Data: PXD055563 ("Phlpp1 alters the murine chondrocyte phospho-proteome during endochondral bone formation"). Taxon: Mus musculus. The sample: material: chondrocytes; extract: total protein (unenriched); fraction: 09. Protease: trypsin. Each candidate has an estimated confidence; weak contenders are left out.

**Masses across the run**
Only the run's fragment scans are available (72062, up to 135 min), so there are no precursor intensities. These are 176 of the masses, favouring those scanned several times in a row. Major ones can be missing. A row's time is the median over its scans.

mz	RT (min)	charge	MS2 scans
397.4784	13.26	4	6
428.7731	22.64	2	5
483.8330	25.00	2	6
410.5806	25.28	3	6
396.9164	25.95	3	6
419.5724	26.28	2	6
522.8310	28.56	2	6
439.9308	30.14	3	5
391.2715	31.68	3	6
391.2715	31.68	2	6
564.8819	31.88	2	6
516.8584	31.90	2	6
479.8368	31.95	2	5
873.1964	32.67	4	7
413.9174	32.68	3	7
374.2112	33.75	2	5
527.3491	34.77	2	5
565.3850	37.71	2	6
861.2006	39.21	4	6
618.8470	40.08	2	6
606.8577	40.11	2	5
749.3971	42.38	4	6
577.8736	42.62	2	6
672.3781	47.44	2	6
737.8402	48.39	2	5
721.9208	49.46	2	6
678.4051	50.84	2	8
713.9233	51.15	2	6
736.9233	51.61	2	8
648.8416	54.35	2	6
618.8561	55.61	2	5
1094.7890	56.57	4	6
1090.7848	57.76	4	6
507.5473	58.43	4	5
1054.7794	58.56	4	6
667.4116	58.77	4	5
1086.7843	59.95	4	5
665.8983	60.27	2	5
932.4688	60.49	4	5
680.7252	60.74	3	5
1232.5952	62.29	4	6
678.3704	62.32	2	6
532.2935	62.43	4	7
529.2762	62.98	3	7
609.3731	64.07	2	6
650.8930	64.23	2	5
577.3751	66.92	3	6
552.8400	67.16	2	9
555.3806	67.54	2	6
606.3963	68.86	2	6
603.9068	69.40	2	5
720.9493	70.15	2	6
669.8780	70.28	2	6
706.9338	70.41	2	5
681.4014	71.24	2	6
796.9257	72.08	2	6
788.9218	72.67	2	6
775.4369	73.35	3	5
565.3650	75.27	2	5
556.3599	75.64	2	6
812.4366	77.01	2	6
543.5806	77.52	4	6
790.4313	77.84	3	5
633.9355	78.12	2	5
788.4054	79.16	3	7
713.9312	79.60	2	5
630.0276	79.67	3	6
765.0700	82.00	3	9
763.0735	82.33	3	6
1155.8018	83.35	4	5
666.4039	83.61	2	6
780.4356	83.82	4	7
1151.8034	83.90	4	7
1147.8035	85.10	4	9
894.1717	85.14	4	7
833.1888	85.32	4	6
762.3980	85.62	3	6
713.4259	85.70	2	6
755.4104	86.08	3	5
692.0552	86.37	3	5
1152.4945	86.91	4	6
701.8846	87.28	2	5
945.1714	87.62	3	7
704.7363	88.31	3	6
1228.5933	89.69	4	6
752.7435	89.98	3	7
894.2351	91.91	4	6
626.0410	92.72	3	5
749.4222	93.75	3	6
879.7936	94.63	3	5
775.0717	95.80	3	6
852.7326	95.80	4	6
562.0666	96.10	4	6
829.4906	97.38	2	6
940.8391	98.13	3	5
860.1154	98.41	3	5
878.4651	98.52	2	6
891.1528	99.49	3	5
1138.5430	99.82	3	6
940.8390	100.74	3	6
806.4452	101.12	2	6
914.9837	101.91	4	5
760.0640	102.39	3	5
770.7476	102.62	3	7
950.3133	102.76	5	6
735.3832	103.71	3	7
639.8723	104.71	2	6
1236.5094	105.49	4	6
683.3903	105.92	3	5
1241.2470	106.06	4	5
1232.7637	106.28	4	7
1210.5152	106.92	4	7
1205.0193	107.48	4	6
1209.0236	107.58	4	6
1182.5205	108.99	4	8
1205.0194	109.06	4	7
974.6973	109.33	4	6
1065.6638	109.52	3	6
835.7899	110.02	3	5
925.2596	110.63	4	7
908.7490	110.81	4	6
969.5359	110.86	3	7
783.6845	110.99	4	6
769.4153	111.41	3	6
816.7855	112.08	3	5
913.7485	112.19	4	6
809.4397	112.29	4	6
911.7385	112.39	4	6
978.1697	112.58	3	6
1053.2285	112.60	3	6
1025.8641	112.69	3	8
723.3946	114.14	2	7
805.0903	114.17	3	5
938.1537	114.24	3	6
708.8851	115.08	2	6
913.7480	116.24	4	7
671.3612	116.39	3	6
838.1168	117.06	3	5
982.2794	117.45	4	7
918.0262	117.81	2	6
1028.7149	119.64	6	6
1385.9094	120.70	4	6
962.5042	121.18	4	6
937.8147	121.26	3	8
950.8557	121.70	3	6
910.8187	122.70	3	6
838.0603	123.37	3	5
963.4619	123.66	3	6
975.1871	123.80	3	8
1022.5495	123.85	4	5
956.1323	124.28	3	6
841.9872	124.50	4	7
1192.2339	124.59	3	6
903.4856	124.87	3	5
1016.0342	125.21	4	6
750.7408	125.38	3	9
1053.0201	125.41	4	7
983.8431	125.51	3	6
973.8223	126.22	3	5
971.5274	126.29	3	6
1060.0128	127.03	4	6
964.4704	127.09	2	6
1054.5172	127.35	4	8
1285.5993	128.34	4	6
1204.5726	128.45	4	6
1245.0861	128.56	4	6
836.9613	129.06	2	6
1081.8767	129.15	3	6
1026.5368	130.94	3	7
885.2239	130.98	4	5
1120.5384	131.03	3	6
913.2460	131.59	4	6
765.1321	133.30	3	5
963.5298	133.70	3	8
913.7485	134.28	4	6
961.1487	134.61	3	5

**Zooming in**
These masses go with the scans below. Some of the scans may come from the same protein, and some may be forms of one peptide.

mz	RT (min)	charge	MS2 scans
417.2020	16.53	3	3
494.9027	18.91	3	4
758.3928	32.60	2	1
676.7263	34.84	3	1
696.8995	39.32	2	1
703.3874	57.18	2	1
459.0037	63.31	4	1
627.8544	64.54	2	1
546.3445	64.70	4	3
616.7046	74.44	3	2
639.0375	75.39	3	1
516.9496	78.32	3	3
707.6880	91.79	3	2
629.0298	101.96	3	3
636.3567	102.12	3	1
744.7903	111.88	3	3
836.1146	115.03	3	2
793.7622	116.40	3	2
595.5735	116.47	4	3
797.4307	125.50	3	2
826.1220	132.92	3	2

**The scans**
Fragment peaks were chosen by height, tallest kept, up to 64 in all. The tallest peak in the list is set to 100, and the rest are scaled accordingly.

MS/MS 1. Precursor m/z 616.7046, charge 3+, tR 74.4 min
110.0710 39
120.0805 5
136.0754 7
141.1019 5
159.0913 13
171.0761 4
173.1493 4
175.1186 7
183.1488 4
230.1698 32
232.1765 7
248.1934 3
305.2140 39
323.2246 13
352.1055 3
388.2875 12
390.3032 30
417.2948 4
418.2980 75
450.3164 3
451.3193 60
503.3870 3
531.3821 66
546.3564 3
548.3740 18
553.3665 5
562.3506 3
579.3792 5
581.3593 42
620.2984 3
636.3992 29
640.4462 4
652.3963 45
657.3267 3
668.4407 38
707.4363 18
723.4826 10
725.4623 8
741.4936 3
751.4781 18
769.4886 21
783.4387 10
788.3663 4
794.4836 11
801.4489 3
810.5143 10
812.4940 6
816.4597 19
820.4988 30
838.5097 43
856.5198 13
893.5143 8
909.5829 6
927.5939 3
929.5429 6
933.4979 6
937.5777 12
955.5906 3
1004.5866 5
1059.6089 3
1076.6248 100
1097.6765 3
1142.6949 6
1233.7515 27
Best match: [TMTpro]-IIHTSVWAGQK[TMTpro]
Confidence: confident
Assignments:
y1+	451.3193
y2+	579.3792
y3+	636.3992
y4+	707.4363
y5+	893.5143
b1+	418.2980
b2+	531.3821
b3+	668.4407
b4+	769.4886
b5+	856.5198
b6+	955.5906
y2-NH3+	562.3506
b4-H2O+	751.4781
b5-H2O+	838.5097
b6-H2O+	937.5777
a1+	390.3032
a2+	503.3870
a3+	640.4462
a4+	741.4936
a6+	927.5939
immonium H	110.0710
immonium W	159.0913
whole tag	305.2140

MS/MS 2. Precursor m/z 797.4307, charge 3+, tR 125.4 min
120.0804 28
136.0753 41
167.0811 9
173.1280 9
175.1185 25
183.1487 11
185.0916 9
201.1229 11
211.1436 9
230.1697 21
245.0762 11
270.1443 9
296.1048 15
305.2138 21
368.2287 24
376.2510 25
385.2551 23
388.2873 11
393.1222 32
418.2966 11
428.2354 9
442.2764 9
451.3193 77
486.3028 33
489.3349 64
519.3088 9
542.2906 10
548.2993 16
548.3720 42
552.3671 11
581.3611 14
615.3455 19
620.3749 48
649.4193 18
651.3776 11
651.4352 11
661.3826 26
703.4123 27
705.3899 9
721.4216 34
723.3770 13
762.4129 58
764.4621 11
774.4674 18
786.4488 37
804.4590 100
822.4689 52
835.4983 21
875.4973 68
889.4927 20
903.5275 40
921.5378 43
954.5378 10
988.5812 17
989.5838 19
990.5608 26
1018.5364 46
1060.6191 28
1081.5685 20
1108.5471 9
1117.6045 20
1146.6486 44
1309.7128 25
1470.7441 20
Best match: [TMTpro]-ALMTTVC[Carbamidomethyl]YSAIIFETPLR
Confidence: confident
Assignments:
y1+	175.1185
y3+	385.2551
y4+	486.3028
y5+	615.3455
y6+	762.4129
y7+	875.4973
y8+	988.5812
y10+	1146.6486
y11+	1309.7128
b1+	376.2510
b2+	489.3349
b3+	620.3749
b4+	721.4216
b5+	822.4689
b6+	921.5378
b7+	1081.5685
y3-NH3+	368.2287
b4-H2O+	703.4123
b5-H2O+	804.4590
b6-H2O+	903.5275
internal TV-CO	173.1280
internal PL-CO	183.1487
internal TV	201.1229
internal PL	211.1436
immonium F	120.0804
immonium Y	136.0753
whole tag	305.2138
y8+ M+1	989.5838

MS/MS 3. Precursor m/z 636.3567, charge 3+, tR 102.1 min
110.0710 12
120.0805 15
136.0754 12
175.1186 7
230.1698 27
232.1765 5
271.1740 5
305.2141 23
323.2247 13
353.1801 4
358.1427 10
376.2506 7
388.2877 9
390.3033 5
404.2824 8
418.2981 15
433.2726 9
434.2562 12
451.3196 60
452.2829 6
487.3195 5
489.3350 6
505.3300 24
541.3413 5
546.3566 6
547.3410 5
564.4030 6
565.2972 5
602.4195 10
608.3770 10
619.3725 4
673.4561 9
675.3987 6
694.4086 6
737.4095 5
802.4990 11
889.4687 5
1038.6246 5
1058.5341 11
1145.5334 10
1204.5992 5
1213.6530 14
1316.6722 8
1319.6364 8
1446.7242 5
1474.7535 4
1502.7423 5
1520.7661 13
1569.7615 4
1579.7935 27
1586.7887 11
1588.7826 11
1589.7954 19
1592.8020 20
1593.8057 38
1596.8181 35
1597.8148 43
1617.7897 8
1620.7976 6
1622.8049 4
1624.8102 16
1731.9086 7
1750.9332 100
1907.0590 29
Best match: [TMTpro]-ELFPVQMEGVK[TMTpro] + a sodium ion in place of a proton (+21.982 Da) (site open)
Confidence: tentative
Assignments:
y1+	451.3196
y5+	889.4687
y8+	1213.6530
y10++	737.4095
b1+	434.2562
b2+	547.3410
b3+	694.4086
p+	1907.0590
immonium F	120.0805
whole tag	305.2141

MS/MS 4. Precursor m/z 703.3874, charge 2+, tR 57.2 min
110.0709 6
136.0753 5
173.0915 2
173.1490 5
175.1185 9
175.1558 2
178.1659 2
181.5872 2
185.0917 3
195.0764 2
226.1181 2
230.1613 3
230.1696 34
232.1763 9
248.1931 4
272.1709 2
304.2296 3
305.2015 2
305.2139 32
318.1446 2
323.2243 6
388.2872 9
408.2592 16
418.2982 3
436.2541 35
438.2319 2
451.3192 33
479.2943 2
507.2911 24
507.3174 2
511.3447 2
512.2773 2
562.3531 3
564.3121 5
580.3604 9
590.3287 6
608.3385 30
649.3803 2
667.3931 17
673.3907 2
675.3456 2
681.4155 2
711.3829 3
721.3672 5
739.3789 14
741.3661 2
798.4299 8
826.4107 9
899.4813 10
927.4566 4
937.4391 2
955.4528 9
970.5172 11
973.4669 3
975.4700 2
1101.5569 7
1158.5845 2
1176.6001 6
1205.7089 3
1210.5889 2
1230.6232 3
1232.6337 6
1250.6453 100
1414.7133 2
Best match: [TMTpro]-MATMSEK[TMTpro]
Confidence: confident
Assignments:
y1+	451.3192
y2+	580.3604
y3+	667.3931
y4+	798.4299
y5+	899.4813
y6+	970.5172
b1+	436.2541
b2+	507.2911
b3+	608.3385
b4+	739.3789
b5+	826.4107
b6+	955.4528
y2-H2O+	562.3531
y3-H2O+	649.3803
b3-H2O+	590.3287
b4-H2O+	721.3672
b6-H2O+	937.4391
a1+	408.2592
a2+	479.2943
a4+	711.3829
a6+	927.4566
internal AT	173.0915
whole tag	305.2139

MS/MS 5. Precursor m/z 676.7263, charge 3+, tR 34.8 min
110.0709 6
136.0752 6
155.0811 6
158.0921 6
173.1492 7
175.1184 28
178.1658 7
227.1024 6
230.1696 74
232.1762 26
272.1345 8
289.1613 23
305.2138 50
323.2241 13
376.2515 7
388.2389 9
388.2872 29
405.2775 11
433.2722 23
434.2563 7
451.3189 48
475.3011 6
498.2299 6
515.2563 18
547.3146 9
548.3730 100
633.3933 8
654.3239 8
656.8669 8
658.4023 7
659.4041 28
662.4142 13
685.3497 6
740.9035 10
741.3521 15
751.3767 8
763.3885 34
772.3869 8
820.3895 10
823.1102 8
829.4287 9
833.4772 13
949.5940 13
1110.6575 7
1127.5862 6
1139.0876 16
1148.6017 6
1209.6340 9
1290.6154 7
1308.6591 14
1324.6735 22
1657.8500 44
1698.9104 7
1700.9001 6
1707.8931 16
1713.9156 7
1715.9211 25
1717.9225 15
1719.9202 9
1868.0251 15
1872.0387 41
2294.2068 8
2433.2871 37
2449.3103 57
Best match: [TMTpro]-QNTDK[TMTpro]GNNPK[TMTpro]
Confidence: confident
Assignments:
y1+	451.3189
y2+	548.3730
y3+	662.4142
y5+	833.4772
y6++	633.3933
b1+	433.2722
b2+	547.3146
b4+	763.3885
b8++	740.9035
a1+	405.2775
whole tag	305.2138

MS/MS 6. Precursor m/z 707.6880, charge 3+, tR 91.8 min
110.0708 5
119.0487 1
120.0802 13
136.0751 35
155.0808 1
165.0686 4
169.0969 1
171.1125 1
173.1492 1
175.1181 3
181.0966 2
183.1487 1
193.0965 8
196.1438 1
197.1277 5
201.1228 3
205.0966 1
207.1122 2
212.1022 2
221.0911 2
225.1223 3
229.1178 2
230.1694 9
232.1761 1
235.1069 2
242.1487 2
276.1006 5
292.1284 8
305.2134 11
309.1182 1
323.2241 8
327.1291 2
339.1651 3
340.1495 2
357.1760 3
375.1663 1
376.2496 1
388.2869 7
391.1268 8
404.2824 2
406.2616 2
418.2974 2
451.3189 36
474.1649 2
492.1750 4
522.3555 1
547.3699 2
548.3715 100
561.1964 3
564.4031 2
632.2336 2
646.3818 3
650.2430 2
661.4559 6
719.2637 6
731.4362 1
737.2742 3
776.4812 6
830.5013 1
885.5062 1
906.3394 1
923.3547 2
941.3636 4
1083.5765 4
Best match: M[Oxidation]QDTSASFGYQLDLPK[TMTpro]
Confidence: confident
Assignments:
y1+	451.3189
y2+	548.3715
y3+	661.4559
y4+	776.4812
b2+	276.1006
b3+	391.1268
b4+	492.1750
b6+	650.2430
b7+	737.2742
b9+	941.3636
b2-CH4SO+	212.1022
b3-CH4SO+	327.1291
b4-H2O+	474.1649
b5-H2O+	561.1964
b6-H2O+	632.2336
b7-H2O+	719.2637
b9-H2O+	923.3547
internal GY-CO	193.0965
internal LD-CO	201.1228
internal FG	205.0966
internal SF-CO	207.1122
internal GY	221.0911
internal LD	229.1178
internal SF	235.1069
internal QL	242.1487
internal YQ	292.1284
internal QLD	357.1760
immonium F	120.0802
immonium Y	136.0751
whole tag	305.2134

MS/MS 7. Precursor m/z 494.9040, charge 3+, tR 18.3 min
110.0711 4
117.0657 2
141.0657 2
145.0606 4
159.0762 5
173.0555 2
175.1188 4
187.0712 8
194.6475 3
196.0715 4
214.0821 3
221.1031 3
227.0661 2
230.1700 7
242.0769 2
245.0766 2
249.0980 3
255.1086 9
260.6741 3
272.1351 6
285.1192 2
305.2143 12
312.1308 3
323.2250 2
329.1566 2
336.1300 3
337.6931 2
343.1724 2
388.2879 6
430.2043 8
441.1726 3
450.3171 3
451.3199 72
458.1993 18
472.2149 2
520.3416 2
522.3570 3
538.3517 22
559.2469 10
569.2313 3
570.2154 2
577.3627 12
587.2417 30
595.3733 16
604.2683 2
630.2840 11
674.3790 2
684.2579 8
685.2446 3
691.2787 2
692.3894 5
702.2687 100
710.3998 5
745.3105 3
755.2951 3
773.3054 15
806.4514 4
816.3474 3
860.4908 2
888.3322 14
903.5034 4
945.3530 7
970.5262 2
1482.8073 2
Best match: DRGEEDADGSK[TMTpro]
Confidence: confident
Assignments:
y1+	451.3199
y2+	538.3517
y3+	595.3733
y4+	710.3998
b2+	272.1351
b3+	329.1566
b4+	458.1993
b5+	587.2417
b6+	702.2687
b7+	773.3054
b8+	888.3322
b9+	945.3530
y2-H2O+	520.3416
y2-H2O++	260.6741
y3-H2O+	577.3627
y4-H2O+	692.3894
b2-NH3+	255.1086
b3-NH3+	312.1308
b4-NH3+	441.1726
b5-H2O+	569.2313
b5-NH3+	570.2154
b5-H2O++	285.1192
b6-H2O+	684.2579
b6-NH3+	685.2446
b7-H2O+	755.2951
a4+	430.2043
a5+	559.2469
a7+	745.3105
internal GS-CO	117.0657
internal GS	145.0606
internal GE-CO	159.0762
internal DG	173.0555
internal GE	187.0712
internal ED-H2O	227.0661
internal ED	245.0766
internal RGE	343.1724
internal RGEE	472.2149
whole tag	305.2143

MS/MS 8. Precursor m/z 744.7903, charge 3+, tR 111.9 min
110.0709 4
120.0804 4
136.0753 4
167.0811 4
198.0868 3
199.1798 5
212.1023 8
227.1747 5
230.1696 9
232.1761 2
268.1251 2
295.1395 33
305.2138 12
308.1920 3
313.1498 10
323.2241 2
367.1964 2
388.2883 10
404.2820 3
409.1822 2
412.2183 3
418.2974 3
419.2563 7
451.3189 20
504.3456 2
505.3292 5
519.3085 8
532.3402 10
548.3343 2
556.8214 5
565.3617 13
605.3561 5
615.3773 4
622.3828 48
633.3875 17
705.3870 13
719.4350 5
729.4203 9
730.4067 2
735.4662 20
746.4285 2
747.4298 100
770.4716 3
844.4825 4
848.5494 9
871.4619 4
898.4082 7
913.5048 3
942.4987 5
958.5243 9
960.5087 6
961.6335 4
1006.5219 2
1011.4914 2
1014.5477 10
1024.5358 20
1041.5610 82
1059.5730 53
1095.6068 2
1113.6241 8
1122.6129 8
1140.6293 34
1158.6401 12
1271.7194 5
Best match: [TMTpro]-NLTNPNTVIILIGNK[TMTpro]
Confidence: confident
Assignments:
y1+	451.3189
y2+	565.3617
y3+	622.3828
y4+	735.4662
y5+	848.5494
y6+	961.6335
b1+	419.2563
b2+	532.3402
b3+	633.3875
b4+	747.4298
b5+	844.4825
b6+	958.5243
b7+	1059.5730
b8+	1158.6401
b9+	1271.7194
y2-NH3+	548.3343
y3-NH3+	605.3561
b3-H2O+	615.3773
b4-H2O+	729.4203
b4-NH3+	730.4067
b7-H2O+	1041.5610
b8-H2O+	1140.6293
a2+	504.3456
a4+	719.4350
internal II-CO	199.1798
internal NP	212.1023
internal II	227.1747
internal TNP-H2O	295.1395
internal TNP	313.1498
internal PNTV	412.2183
whole tag	305.2138

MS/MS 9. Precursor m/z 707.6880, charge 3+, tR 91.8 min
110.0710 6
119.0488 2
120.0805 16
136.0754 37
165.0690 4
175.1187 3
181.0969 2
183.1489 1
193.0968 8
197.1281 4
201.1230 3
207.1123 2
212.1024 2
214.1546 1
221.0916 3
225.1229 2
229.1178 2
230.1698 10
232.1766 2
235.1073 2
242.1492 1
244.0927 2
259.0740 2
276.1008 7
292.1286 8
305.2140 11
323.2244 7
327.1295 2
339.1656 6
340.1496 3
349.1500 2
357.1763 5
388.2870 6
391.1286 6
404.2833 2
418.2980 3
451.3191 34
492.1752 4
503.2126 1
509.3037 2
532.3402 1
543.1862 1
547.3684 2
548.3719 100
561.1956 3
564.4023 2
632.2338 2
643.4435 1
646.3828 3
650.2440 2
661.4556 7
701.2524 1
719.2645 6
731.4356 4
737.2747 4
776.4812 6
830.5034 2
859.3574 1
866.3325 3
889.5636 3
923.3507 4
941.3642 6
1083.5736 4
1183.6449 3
The same precursor as scan 6 and at about the same time. Recurring here: that scan's b4+, b6+, b7+, b9+, y1+, y2+, y3+ and y4+.
Best match: M[Oxidation]QDTSASFGYQLDLPK[TMTpro]
Confidence: confident
Assignments:
y1+	451.3191
y2+	548.3719
y3+	661.4556
y4+	776.4812
y5+	889.5636
b2+	276.1008
b3+	391.1286
b4+	492.1752
b6+	650.2440
b7+	737.2747
b9+	941.3642
y3-H2O+	643.4435
b2-CH4SO+	212.1024
b2-NH3+	259.0740
b3-CH4SO+	327.1295
b5-H2O+	561.1956
b6-H2O+	632.2338
b7-H2O+	719.2645
b8-H2O+	866.3325
b9-H2O+	923.3507
internal GY-CO	193.0968
internal LD-CO	201.1230
internal SF-CO	207.1123
internal QL-CO	214.1546
internal GY	221.0916
internal LD	229.1178
internal SF	235.1073
internal QL	242.1492
internal QD	244.0927
internal YQ	292.1286
internal GYQ	349.1500
internal QLD	357.1763
immonium F	120.0805
immonium Y	136.0754
whole tag	305.2140

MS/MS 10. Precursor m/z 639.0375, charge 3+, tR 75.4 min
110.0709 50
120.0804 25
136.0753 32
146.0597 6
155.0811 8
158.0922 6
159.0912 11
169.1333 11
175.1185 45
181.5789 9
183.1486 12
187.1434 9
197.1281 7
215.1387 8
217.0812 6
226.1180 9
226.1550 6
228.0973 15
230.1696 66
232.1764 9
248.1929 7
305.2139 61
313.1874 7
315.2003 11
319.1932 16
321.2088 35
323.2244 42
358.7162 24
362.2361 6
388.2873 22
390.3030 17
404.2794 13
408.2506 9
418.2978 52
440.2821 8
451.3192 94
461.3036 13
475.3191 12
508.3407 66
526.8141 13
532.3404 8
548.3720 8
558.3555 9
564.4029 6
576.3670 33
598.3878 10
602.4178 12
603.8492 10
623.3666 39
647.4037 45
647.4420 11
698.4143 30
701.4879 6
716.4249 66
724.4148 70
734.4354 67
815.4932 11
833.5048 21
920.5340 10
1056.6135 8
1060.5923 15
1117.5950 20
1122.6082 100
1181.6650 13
Best match: [TMTpro]-LGTASVSGTITN[Deamidated]GK[TMTpro]
Confidence: confident
Assignments:
y1+	451.3192
y2+	508.3407
y3+	623.3666
y4+	724.4148
y9+	1181.6650
b1+	418.2978
b2+	475.3191
b3+	576.3670
b4+	647.4037
b5+	734.4354
b6+	833.5048
b7+	920.5340
b3-H2O+	558.3555
b5-H2O+	716.4249
b6-H2O+	815.4932
b9-H2O+	1060.5923
a1+	390.3030
a3+	548.3720
internal TI-CO	187.1434
internal TI-H2O	197.1281
internal TI	215.1387
internal TN[Deamidated]	217.0812
whole tag	305.2139

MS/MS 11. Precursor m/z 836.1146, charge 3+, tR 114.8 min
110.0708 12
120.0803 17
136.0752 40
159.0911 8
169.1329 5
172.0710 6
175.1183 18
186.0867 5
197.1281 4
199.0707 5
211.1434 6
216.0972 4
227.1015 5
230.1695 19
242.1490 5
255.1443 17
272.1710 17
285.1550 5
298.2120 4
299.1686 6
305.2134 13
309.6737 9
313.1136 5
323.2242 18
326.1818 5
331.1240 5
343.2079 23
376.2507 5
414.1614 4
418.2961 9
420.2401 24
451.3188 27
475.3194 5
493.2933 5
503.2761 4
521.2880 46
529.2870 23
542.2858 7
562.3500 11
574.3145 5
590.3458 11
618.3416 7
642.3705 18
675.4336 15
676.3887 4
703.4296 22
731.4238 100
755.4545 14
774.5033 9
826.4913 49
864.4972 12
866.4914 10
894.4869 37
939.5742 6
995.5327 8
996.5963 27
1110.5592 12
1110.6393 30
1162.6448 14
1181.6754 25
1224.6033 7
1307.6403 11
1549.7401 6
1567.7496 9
Best match: [TMTpro]-DTPLYTDNTANGIALLWAPR
Confidence: confident
Assignments:
y1+	175.1183
y2+	272.1710
y3+	343.2079
y4+	529.2870
y5+	642.3705
y6+	755.4545
y7+	826.4913
y8+	939.5742
y9+	996.5963
y10+	1110.6393
y11+	1181.6754
b1+	420.2401
b2+	521.2880
b3+	618.3416
b4+	731.4238
b5+	894.4869
b6+	995.5327
b7+	1110.5592
b8+	1224.6033
b12+	1567.7496
y2-NH3+	255.1443
y3-NH3+	326.1818
b2-H2O+	503.2761
b9-H2O+	1307.6403
b12-H2O+	1549.7401
a2+	493.2933
a3+	590.3458
a4+	703.4296
a5+	866.4914
internal NG	172.0710
internal AN	186.0867
internal PL	211.1434
internal NT	216.0972
internal GIA	242.1490
internal NGI	285.1550
internal IAL	298.2120
internal TDN-H2O	313.1136
internal TDN	331.1240
immonium Y	136.0752
immonium W	159.0911
whole tag	305.2134

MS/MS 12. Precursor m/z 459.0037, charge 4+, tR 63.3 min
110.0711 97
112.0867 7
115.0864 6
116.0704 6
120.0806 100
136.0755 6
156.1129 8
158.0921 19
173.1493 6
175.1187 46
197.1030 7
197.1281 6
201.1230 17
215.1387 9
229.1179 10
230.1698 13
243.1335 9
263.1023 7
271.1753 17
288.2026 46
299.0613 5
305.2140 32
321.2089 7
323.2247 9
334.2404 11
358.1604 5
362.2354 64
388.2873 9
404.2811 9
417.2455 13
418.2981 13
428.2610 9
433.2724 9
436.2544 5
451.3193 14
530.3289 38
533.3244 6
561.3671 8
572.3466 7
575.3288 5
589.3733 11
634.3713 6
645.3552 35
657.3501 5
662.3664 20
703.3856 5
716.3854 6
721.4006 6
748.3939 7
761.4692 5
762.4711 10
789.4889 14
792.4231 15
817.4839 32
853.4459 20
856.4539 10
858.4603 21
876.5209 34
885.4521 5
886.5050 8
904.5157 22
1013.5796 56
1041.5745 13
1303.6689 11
Best match: [TMTpro]-QRVESHFDLELR
Confidence: confident
Assignments:
y1+	175.1187
y2+	288.2026
y3+	417.2455
y4+	530.3289
y5+	645.3552
y6+	792.4231
b1+	433.2724
b2+	589.3733
b4+	817.4839
b5+	904.5157
b6+	1041.5745
b8+	1303.6689
y1-NH3+	158.0921
y2-NH3+	271.1753
b2-NH3+	572.3466
b5-H2O+	886.5050
a4+	789.4889
a5+	876.5209
a6+	1013.5796
internal VE-CO	201.1230
internal LE-CO	215.1387
internal VE	229.1179
internal LE	243.1335
internal FD	263.1023
internal DLE	358.1604
immonium H	110.0711
immonium R-NH3	112.0867
immonium F	120.0806
whole tag	305.2140

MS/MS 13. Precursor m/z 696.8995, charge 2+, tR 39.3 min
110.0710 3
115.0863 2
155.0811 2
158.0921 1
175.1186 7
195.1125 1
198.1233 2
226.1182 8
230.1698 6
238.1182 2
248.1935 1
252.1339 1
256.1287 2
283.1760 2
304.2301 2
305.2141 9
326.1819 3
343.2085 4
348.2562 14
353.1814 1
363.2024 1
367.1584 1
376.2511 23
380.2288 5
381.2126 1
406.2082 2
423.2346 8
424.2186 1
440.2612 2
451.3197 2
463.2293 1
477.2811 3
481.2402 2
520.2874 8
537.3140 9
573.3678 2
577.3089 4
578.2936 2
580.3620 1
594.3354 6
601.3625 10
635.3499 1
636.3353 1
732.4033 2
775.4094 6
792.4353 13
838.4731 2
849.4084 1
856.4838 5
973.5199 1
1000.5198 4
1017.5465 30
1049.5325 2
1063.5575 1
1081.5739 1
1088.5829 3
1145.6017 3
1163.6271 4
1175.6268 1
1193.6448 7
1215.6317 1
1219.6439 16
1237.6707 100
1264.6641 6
Best match: [TMTpro]-APQPTGPPPAR
Confidence: confident
Assignments:
y1+	175.1186
y3+	343.2085
y4+	440.2612
y5+	537.3140
y6+	594.3354
y8+	792.4353
y10+	1017.5465
b1+	376.2511
b3+	601.3625
b6+	856.4838
y1-NH3+	158.0921
y3-NH3+	326.1819
y4-NH3+	423.2346
y5-NH3+	520.2874
y6-NH3+	577.3089
y8-NH3+	775.4094
y10-NH3+	1000.5198
b6-H2O+	838.4731
a1+	348.2562
a3+	573.3678
internal GP	155.0811
internal PP	195.1125
internal PQ-CO	198.1233
internal PQ	226.1182
internal PTG-H2O	238.1182
internal GPP	252.1339
internal PTG	256.1287
internal PTGP	353.1814
internal PPPA	363.2024
internal PQPT	424.2186
internal PQPTG	481.2402
internal PQPTGP	578.2936
whole tag	305.2141

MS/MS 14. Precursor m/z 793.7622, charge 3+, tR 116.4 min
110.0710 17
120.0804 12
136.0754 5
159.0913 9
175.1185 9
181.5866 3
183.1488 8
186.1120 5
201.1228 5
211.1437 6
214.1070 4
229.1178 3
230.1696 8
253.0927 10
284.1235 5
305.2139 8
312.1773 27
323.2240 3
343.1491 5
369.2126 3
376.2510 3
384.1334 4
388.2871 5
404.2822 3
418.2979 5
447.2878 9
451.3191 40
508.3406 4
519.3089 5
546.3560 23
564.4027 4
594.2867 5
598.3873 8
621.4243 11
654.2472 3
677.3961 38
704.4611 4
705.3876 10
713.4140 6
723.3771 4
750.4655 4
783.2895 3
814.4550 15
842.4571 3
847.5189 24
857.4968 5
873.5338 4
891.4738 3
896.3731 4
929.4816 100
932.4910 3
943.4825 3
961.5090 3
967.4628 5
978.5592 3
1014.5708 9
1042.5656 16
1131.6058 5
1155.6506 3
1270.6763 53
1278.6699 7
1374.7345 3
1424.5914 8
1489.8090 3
Best match: [TMTpro]-AAVMHDILDMMPEGIK[TMTpro]
Confidence: confident
Assignments:
y1+	451.3191
y2+	564.4027
y3+	621.4243
y4+	750.4655
y5+	847.5189
y6+	978.5592
b1+	376.2510
b2+	447.2878
b3+	546.3560
b4+	677.3961
b5+	814.4550
b6+	929.4816
b7+	1042.5656
b8+	1155.6506
b9+	1270.6763
a7+	1014.5708
internal DI-CO	201.1228
internal DI	229.1178
internal HD	253.0927
internal PEG	284.1235
internal MHD	384.1334
immonium H	110.0710
whole tag	305.2139

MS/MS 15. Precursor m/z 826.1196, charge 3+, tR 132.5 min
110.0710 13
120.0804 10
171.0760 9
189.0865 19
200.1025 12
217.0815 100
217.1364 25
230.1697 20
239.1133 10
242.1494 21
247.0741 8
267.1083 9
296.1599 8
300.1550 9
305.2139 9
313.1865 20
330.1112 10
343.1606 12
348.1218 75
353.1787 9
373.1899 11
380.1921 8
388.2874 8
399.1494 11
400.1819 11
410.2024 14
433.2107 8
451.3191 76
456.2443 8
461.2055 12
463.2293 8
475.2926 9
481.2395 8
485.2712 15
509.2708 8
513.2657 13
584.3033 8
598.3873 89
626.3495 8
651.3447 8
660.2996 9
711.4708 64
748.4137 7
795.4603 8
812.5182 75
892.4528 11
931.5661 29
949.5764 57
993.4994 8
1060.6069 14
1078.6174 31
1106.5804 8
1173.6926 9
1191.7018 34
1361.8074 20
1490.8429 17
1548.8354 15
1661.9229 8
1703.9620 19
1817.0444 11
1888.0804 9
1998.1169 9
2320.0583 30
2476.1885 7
Best match: TDMIQALGGVEGILEHTLFK[TMTpro]
Confidence: confident
Assignments:
y1+	451.3191
y2+	598.3873
y3+	711.4708
y4+	812.5182
y5+	949.5764
y5++	475.2926
y6+	1078.6174
y7+	1191.7018
y9+	1361.8074
y10+	1490.8429
y11++	795.4603
y13+	1703.9620
y14+	1817.0444
y15+	1888.0804
b2+	217.0815
b3+	348.1218
b4+	461.2055
b6+	660.2996
y5-H2O+	931.5661
y6-H2O+	1060.6069
y7-H2O+	1173.6926
y16-H2O+	1998.1169
b3-H2O+	330.1112
a2+	189.0865
a4+	433.2107
internal QA	200.1025
internal HT	239.1133
internal IQ	242.1494
internal DM	247.0741
internal EH	267.1083
internal EGI	300.1550
internal IQA	313.1865
internal GGVE	343.1606
internal MIQ	373.1899
internal LEH	380.1921
internal LEHT	481.2395
immonium H	110.0710
immonium F	120.0804
whole tag	305.2139

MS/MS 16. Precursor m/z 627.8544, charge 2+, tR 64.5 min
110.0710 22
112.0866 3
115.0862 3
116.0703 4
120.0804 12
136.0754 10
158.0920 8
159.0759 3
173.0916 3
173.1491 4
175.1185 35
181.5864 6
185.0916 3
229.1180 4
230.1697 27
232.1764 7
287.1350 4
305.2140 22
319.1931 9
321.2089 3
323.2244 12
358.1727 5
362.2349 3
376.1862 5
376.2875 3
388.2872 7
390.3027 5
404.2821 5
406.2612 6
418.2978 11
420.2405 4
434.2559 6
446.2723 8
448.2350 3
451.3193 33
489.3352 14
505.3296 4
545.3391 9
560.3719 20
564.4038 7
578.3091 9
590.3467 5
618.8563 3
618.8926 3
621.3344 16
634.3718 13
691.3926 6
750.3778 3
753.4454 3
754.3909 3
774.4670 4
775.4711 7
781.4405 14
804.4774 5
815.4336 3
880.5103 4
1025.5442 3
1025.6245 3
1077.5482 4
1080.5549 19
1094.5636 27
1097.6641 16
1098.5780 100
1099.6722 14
Best match: [TMTpro]-TVEFVAER
Confidence: confident
Assignments:
y1+	175.1185
y5+	621.3344
y6+	750.3778
b1+	406.2612
b2+	505.3296
b3+	634.3718
b4+	781.4405
b5+	880.5103
y1-NH3+	158.0920
y2-NH3+	287.1350
y3-NH3+	358.1727
a4+	753.4454
immonium R-NH3	112.0866
immonium F	120.0804
whole tag	305.2140

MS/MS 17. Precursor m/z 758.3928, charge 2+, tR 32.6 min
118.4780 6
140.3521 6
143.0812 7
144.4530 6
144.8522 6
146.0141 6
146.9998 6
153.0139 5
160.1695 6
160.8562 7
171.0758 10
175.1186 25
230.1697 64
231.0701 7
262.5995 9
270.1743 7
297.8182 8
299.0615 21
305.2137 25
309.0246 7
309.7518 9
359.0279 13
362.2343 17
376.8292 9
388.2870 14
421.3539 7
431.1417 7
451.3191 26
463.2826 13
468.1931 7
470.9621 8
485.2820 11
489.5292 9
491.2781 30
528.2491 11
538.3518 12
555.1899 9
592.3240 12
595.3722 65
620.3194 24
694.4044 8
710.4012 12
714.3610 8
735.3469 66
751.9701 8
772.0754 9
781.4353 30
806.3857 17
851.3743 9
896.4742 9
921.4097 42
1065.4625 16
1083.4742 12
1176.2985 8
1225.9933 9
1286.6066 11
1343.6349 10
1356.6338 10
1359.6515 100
Against scan 7, the neutral mass is about 33.08 Da heavier. Recurring here: scan 7's y1+, y2+, y3+ and y4+. Shifted by that mass: that scan's b3+ to 362.2343 (b1+ here), b4+ to 491.2781 (b2+ here), b5+ to 620.3194 (b3+ here), b6+ to 735.3469 (b4+ here), b7+ to 806.3857 (b5+ here).
Best match: [TMTpro]-GEEDADGSK[TMTpro]
Confidence: confident
Assignments:
y1+	451.3191
y2+	538.3518
y3+	595.3722
y4+	710.4012
y5+	781.4353
b1+	362.2343
b2+	491.2781
b3+	620.3194
b4+	735.3469
b5+	806.3857
b6+	921.4097
b8+	1065.4625
a2+	463.2826
a3+	592.3240
internal EDAD	431.1417
whole tag	305.2137

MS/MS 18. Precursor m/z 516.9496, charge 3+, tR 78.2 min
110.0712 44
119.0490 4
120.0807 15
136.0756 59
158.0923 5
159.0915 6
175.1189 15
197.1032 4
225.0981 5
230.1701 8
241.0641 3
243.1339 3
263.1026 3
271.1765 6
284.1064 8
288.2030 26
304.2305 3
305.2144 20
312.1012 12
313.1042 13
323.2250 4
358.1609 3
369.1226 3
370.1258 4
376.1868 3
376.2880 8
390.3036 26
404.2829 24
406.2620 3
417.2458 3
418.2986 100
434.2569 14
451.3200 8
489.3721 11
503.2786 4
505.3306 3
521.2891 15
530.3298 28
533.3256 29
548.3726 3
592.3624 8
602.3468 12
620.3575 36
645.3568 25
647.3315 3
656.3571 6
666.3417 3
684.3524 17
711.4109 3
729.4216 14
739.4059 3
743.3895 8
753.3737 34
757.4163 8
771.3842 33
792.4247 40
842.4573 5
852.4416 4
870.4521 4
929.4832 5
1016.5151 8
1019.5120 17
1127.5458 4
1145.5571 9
Compared with scan 12, this peptide measures about 284.16 Da lighter. Recurring here: scan 12's y1+, y2+, y3+, y4+, y5+ and y6+. Moved by the same mass: that scan's b4+ to 533.3256 (b2+ here), b5+ to 620.3575 (b3+ here), b6+ to 757.4163 (b4+ here), b8+ to 1019.5120 (b6+ here).
Best match: [TMTpro]-VESHFDLELR
Confidence: confident
Assignments:
y1+	175.1189
y2+	288.2030
y3+	417.2458
y4+	530.3298
y5+	645.3568
y6+	792.4247
y7+	929.4832
y8+	1016.5151
y9+	1145.5571
b1+	404.2829
b2+	533.3256
b3+	620.3575
b4+	757.4163
b6+	1019.5120
y1-NH3+	158.0923
y2-NH3+	271.1765
y9-H2O+	1127.5458
b3-H2O+	602.3468
b4-H2O+	739.4059
a1+	376.2880
a2+	505.3306
a3+	592.3624
a4+	729.4216
internal SH-CO	197.1032
internal SH	225.0981
internal LE	243.1339
internal FD	263.1026
internal DLE	358.1609
internal FDL	376.1868
immonium H	110.0712
immonium F	120.0807
whole tag	305.2144

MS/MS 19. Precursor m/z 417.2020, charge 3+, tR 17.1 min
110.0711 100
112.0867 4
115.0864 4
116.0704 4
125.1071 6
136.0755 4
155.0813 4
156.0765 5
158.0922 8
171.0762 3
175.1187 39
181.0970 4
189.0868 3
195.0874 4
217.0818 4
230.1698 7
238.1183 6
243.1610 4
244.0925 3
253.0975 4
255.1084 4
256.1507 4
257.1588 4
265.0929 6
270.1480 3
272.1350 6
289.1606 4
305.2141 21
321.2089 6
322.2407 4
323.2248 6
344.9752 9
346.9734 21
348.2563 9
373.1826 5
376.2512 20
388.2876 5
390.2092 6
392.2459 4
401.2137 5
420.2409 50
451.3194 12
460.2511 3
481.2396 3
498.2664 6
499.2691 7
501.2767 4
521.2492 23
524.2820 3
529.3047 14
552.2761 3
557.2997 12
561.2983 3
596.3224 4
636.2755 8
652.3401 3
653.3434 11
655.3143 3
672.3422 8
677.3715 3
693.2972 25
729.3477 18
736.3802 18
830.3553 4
Best match: [TMTpro]-DHGDMTNR
Confidence: confident
Assignments:
y1+	175.1187
y2+	289.1606
y3+	390.2092
y4+	521.2492
y5+	636.2755
y6+	693.2972
y7+	830.3553
b1+	420.2409
b2+	557.2997
b4+	729.3477
y1-NH3+	158.0922
y2-NH3+	272.1350
y3-NH3+	373.1826
b2-H2O++	270.1480
a1+	392.2459
a2+	529.3047
internal HG	195.0874
immonium H	110.0711
immonium R-NH3	112.0867
whole tag	305.2141

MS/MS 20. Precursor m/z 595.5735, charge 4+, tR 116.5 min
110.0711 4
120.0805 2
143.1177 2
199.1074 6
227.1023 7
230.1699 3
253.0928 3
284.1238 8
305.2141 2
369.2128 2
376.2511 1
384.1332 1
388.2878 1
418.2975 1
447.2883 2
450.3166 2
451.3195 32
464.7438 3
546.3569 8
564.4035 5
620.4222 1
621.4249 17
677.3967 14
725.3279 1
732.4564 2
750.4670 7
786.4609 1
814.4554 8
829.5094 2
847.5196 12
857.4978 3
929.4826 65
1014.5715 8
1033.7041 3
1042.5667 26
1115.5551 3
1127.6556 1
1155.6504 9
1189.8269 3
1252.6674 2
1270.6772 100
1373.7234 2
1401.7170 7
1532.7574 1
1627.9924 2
Same neutral mass as scan 14, at another charge and at about the same time. The peaks in common include scan 14's b7+, b8+, b9+, y1+, y2+, y3+, y4+ and y5+.
Best match: [TMTpro]-AAVMHDILDMMPEGIK[TMTpro]
Confidence: confident
Assignments:
y1+	451.3195
y2+	564.4035
y3+	621.4249
y4+	750.4670
y5+	847.5196
b1+	376.2511
b2+	447.2883
b3+	546.3569
b4+	677.3967
b5+	814.4554
b6+	929.4826
b7+	1042.5667
b8+	1155.6504
b9+	1270.6772
b10+	1401.7170
b11+	1532.7574
y4-H2O+	732.4564
y5-H2O+	829.5094
b9-H2O+	1252.6674
a5+	786.4609
a7+	1014.5715
a8+	1127.6556
a10+	1373.7234
internal PE-CO	199.1074
internal PE	227.1023
internal HD	253.0928
internal PEG	284.1238
internal MHD	384.1332
immonium H	110.0711
whole tag	305.2141

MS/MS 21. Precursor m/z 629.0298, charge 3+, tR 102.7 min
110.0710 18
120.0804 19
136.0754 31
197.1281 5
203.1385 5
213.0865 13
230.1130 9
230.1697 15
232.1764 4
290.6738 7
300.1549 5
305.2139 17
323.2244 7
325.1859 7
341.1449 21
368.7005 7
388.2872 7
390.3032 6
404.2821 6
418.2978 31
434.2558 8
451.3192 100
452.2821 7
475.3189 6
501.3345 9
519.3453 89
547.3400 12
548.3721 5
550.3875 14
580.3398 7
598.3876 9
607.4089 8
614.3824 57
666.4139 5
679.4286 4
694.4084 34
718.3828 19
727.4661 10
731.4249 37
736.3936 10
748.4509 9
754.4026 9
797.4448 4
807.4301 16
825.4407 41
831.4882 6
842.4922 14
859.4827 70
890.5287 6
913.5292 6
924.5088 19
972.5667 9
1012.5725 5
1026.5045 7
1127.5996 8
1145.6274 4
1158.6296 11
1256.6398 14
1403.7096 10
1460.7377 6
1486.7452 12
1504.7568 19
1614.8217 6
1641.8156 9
Best match: [TMTpro]-ELFPVQMEGVK[TMTpro]
Confidence: confident
Assignments:
y1+	451.3192
y2+	550.3875
y3+	607.4089
b1+	434.2558
b2+	547.3400
b3+	694.4084
b5+	890.5287
a2+	519.3453
a3+	666.4139
internal PVQ	325.1859
immonium F	120.0804
whole tag	305.2139

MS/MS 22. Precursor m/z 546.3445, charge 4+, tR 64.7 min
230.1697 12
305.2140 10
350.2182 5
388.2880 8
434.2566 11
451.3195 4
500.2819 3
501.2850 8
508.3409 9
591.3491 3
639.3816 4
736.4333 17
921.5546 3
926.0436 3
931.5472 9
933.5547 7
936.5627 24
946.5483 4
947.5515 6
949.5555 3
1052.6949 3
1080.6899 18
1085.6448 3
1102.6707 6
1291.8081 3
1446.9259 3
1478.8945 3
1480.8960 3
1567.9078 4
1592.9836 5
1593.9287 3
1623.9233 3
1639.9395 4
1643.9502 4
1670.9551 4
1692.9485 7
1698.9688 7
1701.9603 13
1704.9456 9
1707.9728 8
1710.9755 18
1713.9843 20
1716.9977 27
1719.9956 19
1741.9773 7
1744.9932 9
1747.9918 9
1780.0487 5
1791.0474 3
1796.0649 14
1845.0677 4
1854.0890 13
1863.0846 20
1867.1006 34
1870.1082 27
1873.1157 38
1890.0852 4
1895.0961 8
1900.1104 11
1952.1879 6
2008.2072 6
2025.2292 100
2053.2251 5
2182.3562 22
Best match: [TMTpro]-EITK[TMTpro]PLRPMGK[TMTpro]
Confidence: fairly confident
Assignments:
y1+	451.3195
y2+	508.3409
y3+	639.3816
y4+	736.4333
y7+	1102.6707
b1+	434.2566
b4+	1080.6899
b7+	1446.9259
y7-NH3+	1085.6448
a4+	1052.6949
p+	2182.3562
whole tag	305.2140

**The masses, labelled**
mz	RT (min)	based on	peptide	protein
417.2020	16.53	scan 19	[TMTpro]-DHGDMTNR	Prpf8
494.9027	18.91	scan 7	DRGEEDADGSK[TMTpro]	Eif4g1
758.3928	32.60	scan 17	[TMTpro]-GEEDADGSK[TMTpro]	Eif4g1
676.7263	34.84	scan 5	[TMTpro]-QNTDK[TMTpro]GNNPK[TMTpro]	Prpf8
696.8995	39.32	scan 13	[TMTpro]-APQPTGPPPAR	Eif4g1
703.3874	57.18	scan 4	[TMTpro]-MATMSEK[TMTpro]	Pak1ip1
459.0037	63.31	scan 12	[TMTpro]-QRVESHFDLELR	Prpf8
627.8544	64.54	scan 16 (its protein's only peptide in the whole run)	[TMTpro]-TVEFVAER	Cdan1 (rests on one peptide)
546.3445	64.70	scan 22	[TMTpro]-EITK[TMTpro]PLRPMGK[TMTpro]	Eif4g1
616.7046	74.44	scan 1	[TMTpro]-IIHTSVWAGQK[TMTpro]	Prpf8
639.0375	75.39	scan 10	[TMTpro]-LGTASVSGTITN[Deamidated]GK[TMTpro]	Pak1ip1
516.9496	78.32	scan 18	[TMTpro]-VESHFDLELR	Prpf8
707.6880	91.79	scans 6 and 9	M[Oxidation]QDTSASFGYQLDLPK[TMTpro]	Tomm40
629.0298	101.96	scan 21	[TMTpro]-ELFPVQMEGVK[TMTpro]	Tomm40
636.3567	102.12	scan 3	[TMTpro]-ELFPVQMEGVK[TMTpro] + a sodium ion in place of a proton (+21.982 Da) (site open) (only a guess)	Tomm40, if the peptide is right
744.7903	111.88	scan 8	[TMTpro]-NLTNPNTVIILIGNK[TMTpro]	Rab14
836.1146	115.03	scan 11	[TMTpro]-DTPLYTDNTANGIALLWAPR	Prpf8
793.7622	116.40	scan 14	[TMTpro]-AAVMHDILDMMPEGIK[TMTpro]	Prpf8
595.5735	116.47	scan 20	[TMTpro]-AAVMHDILDMMPEGIK[TMTpro]	Prpf8
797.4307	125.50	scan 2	[TMTpro]-ALMTTVC[Carbamidomethyl]YSAIIFETPLR	Eif4g1
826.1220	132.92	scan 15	TDMIQALGGVEGILEHTLFK[TMTpro]	Prpf8

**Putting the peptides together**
- Scans 1, 5, 11, 12, 14, 15, 18, 19 and 20: 8 peptides of Pre-mRNA-processing-splicing factor 8 (Prpf8, Q99PV0). These scans cover residues 72-79, 390-409, 675-702, 1472-1491, 1821-1831 and 2240-2249 of its 2335 residues.
- Scans 2, 7, 13, 17 and 22: 5 peptides of Eukaryotic translation initiation factor 4 gamma 1 (Eif4g1, Q6NZJ6). These scans cover residues 4-14, 750-760, 1361-1371 and 1481-1498 of its 1600 residues.
- Scans 4 and 10: 2 peptides of p21-activated protein kinase-interacting protein 1 (Pak1ip1, Q9DCE5). These scans cover residues 192-205 and 370-376 of its 382 residues.
- Scans 6, 9 and 21: 2 peptides of Mitochondrial import receptor subunit TOM40 homolog (Tomm40, Q9QYA2). These scans cover residues 92-102 and 294-309 of its 361 residues. Scan 3 may belong here too.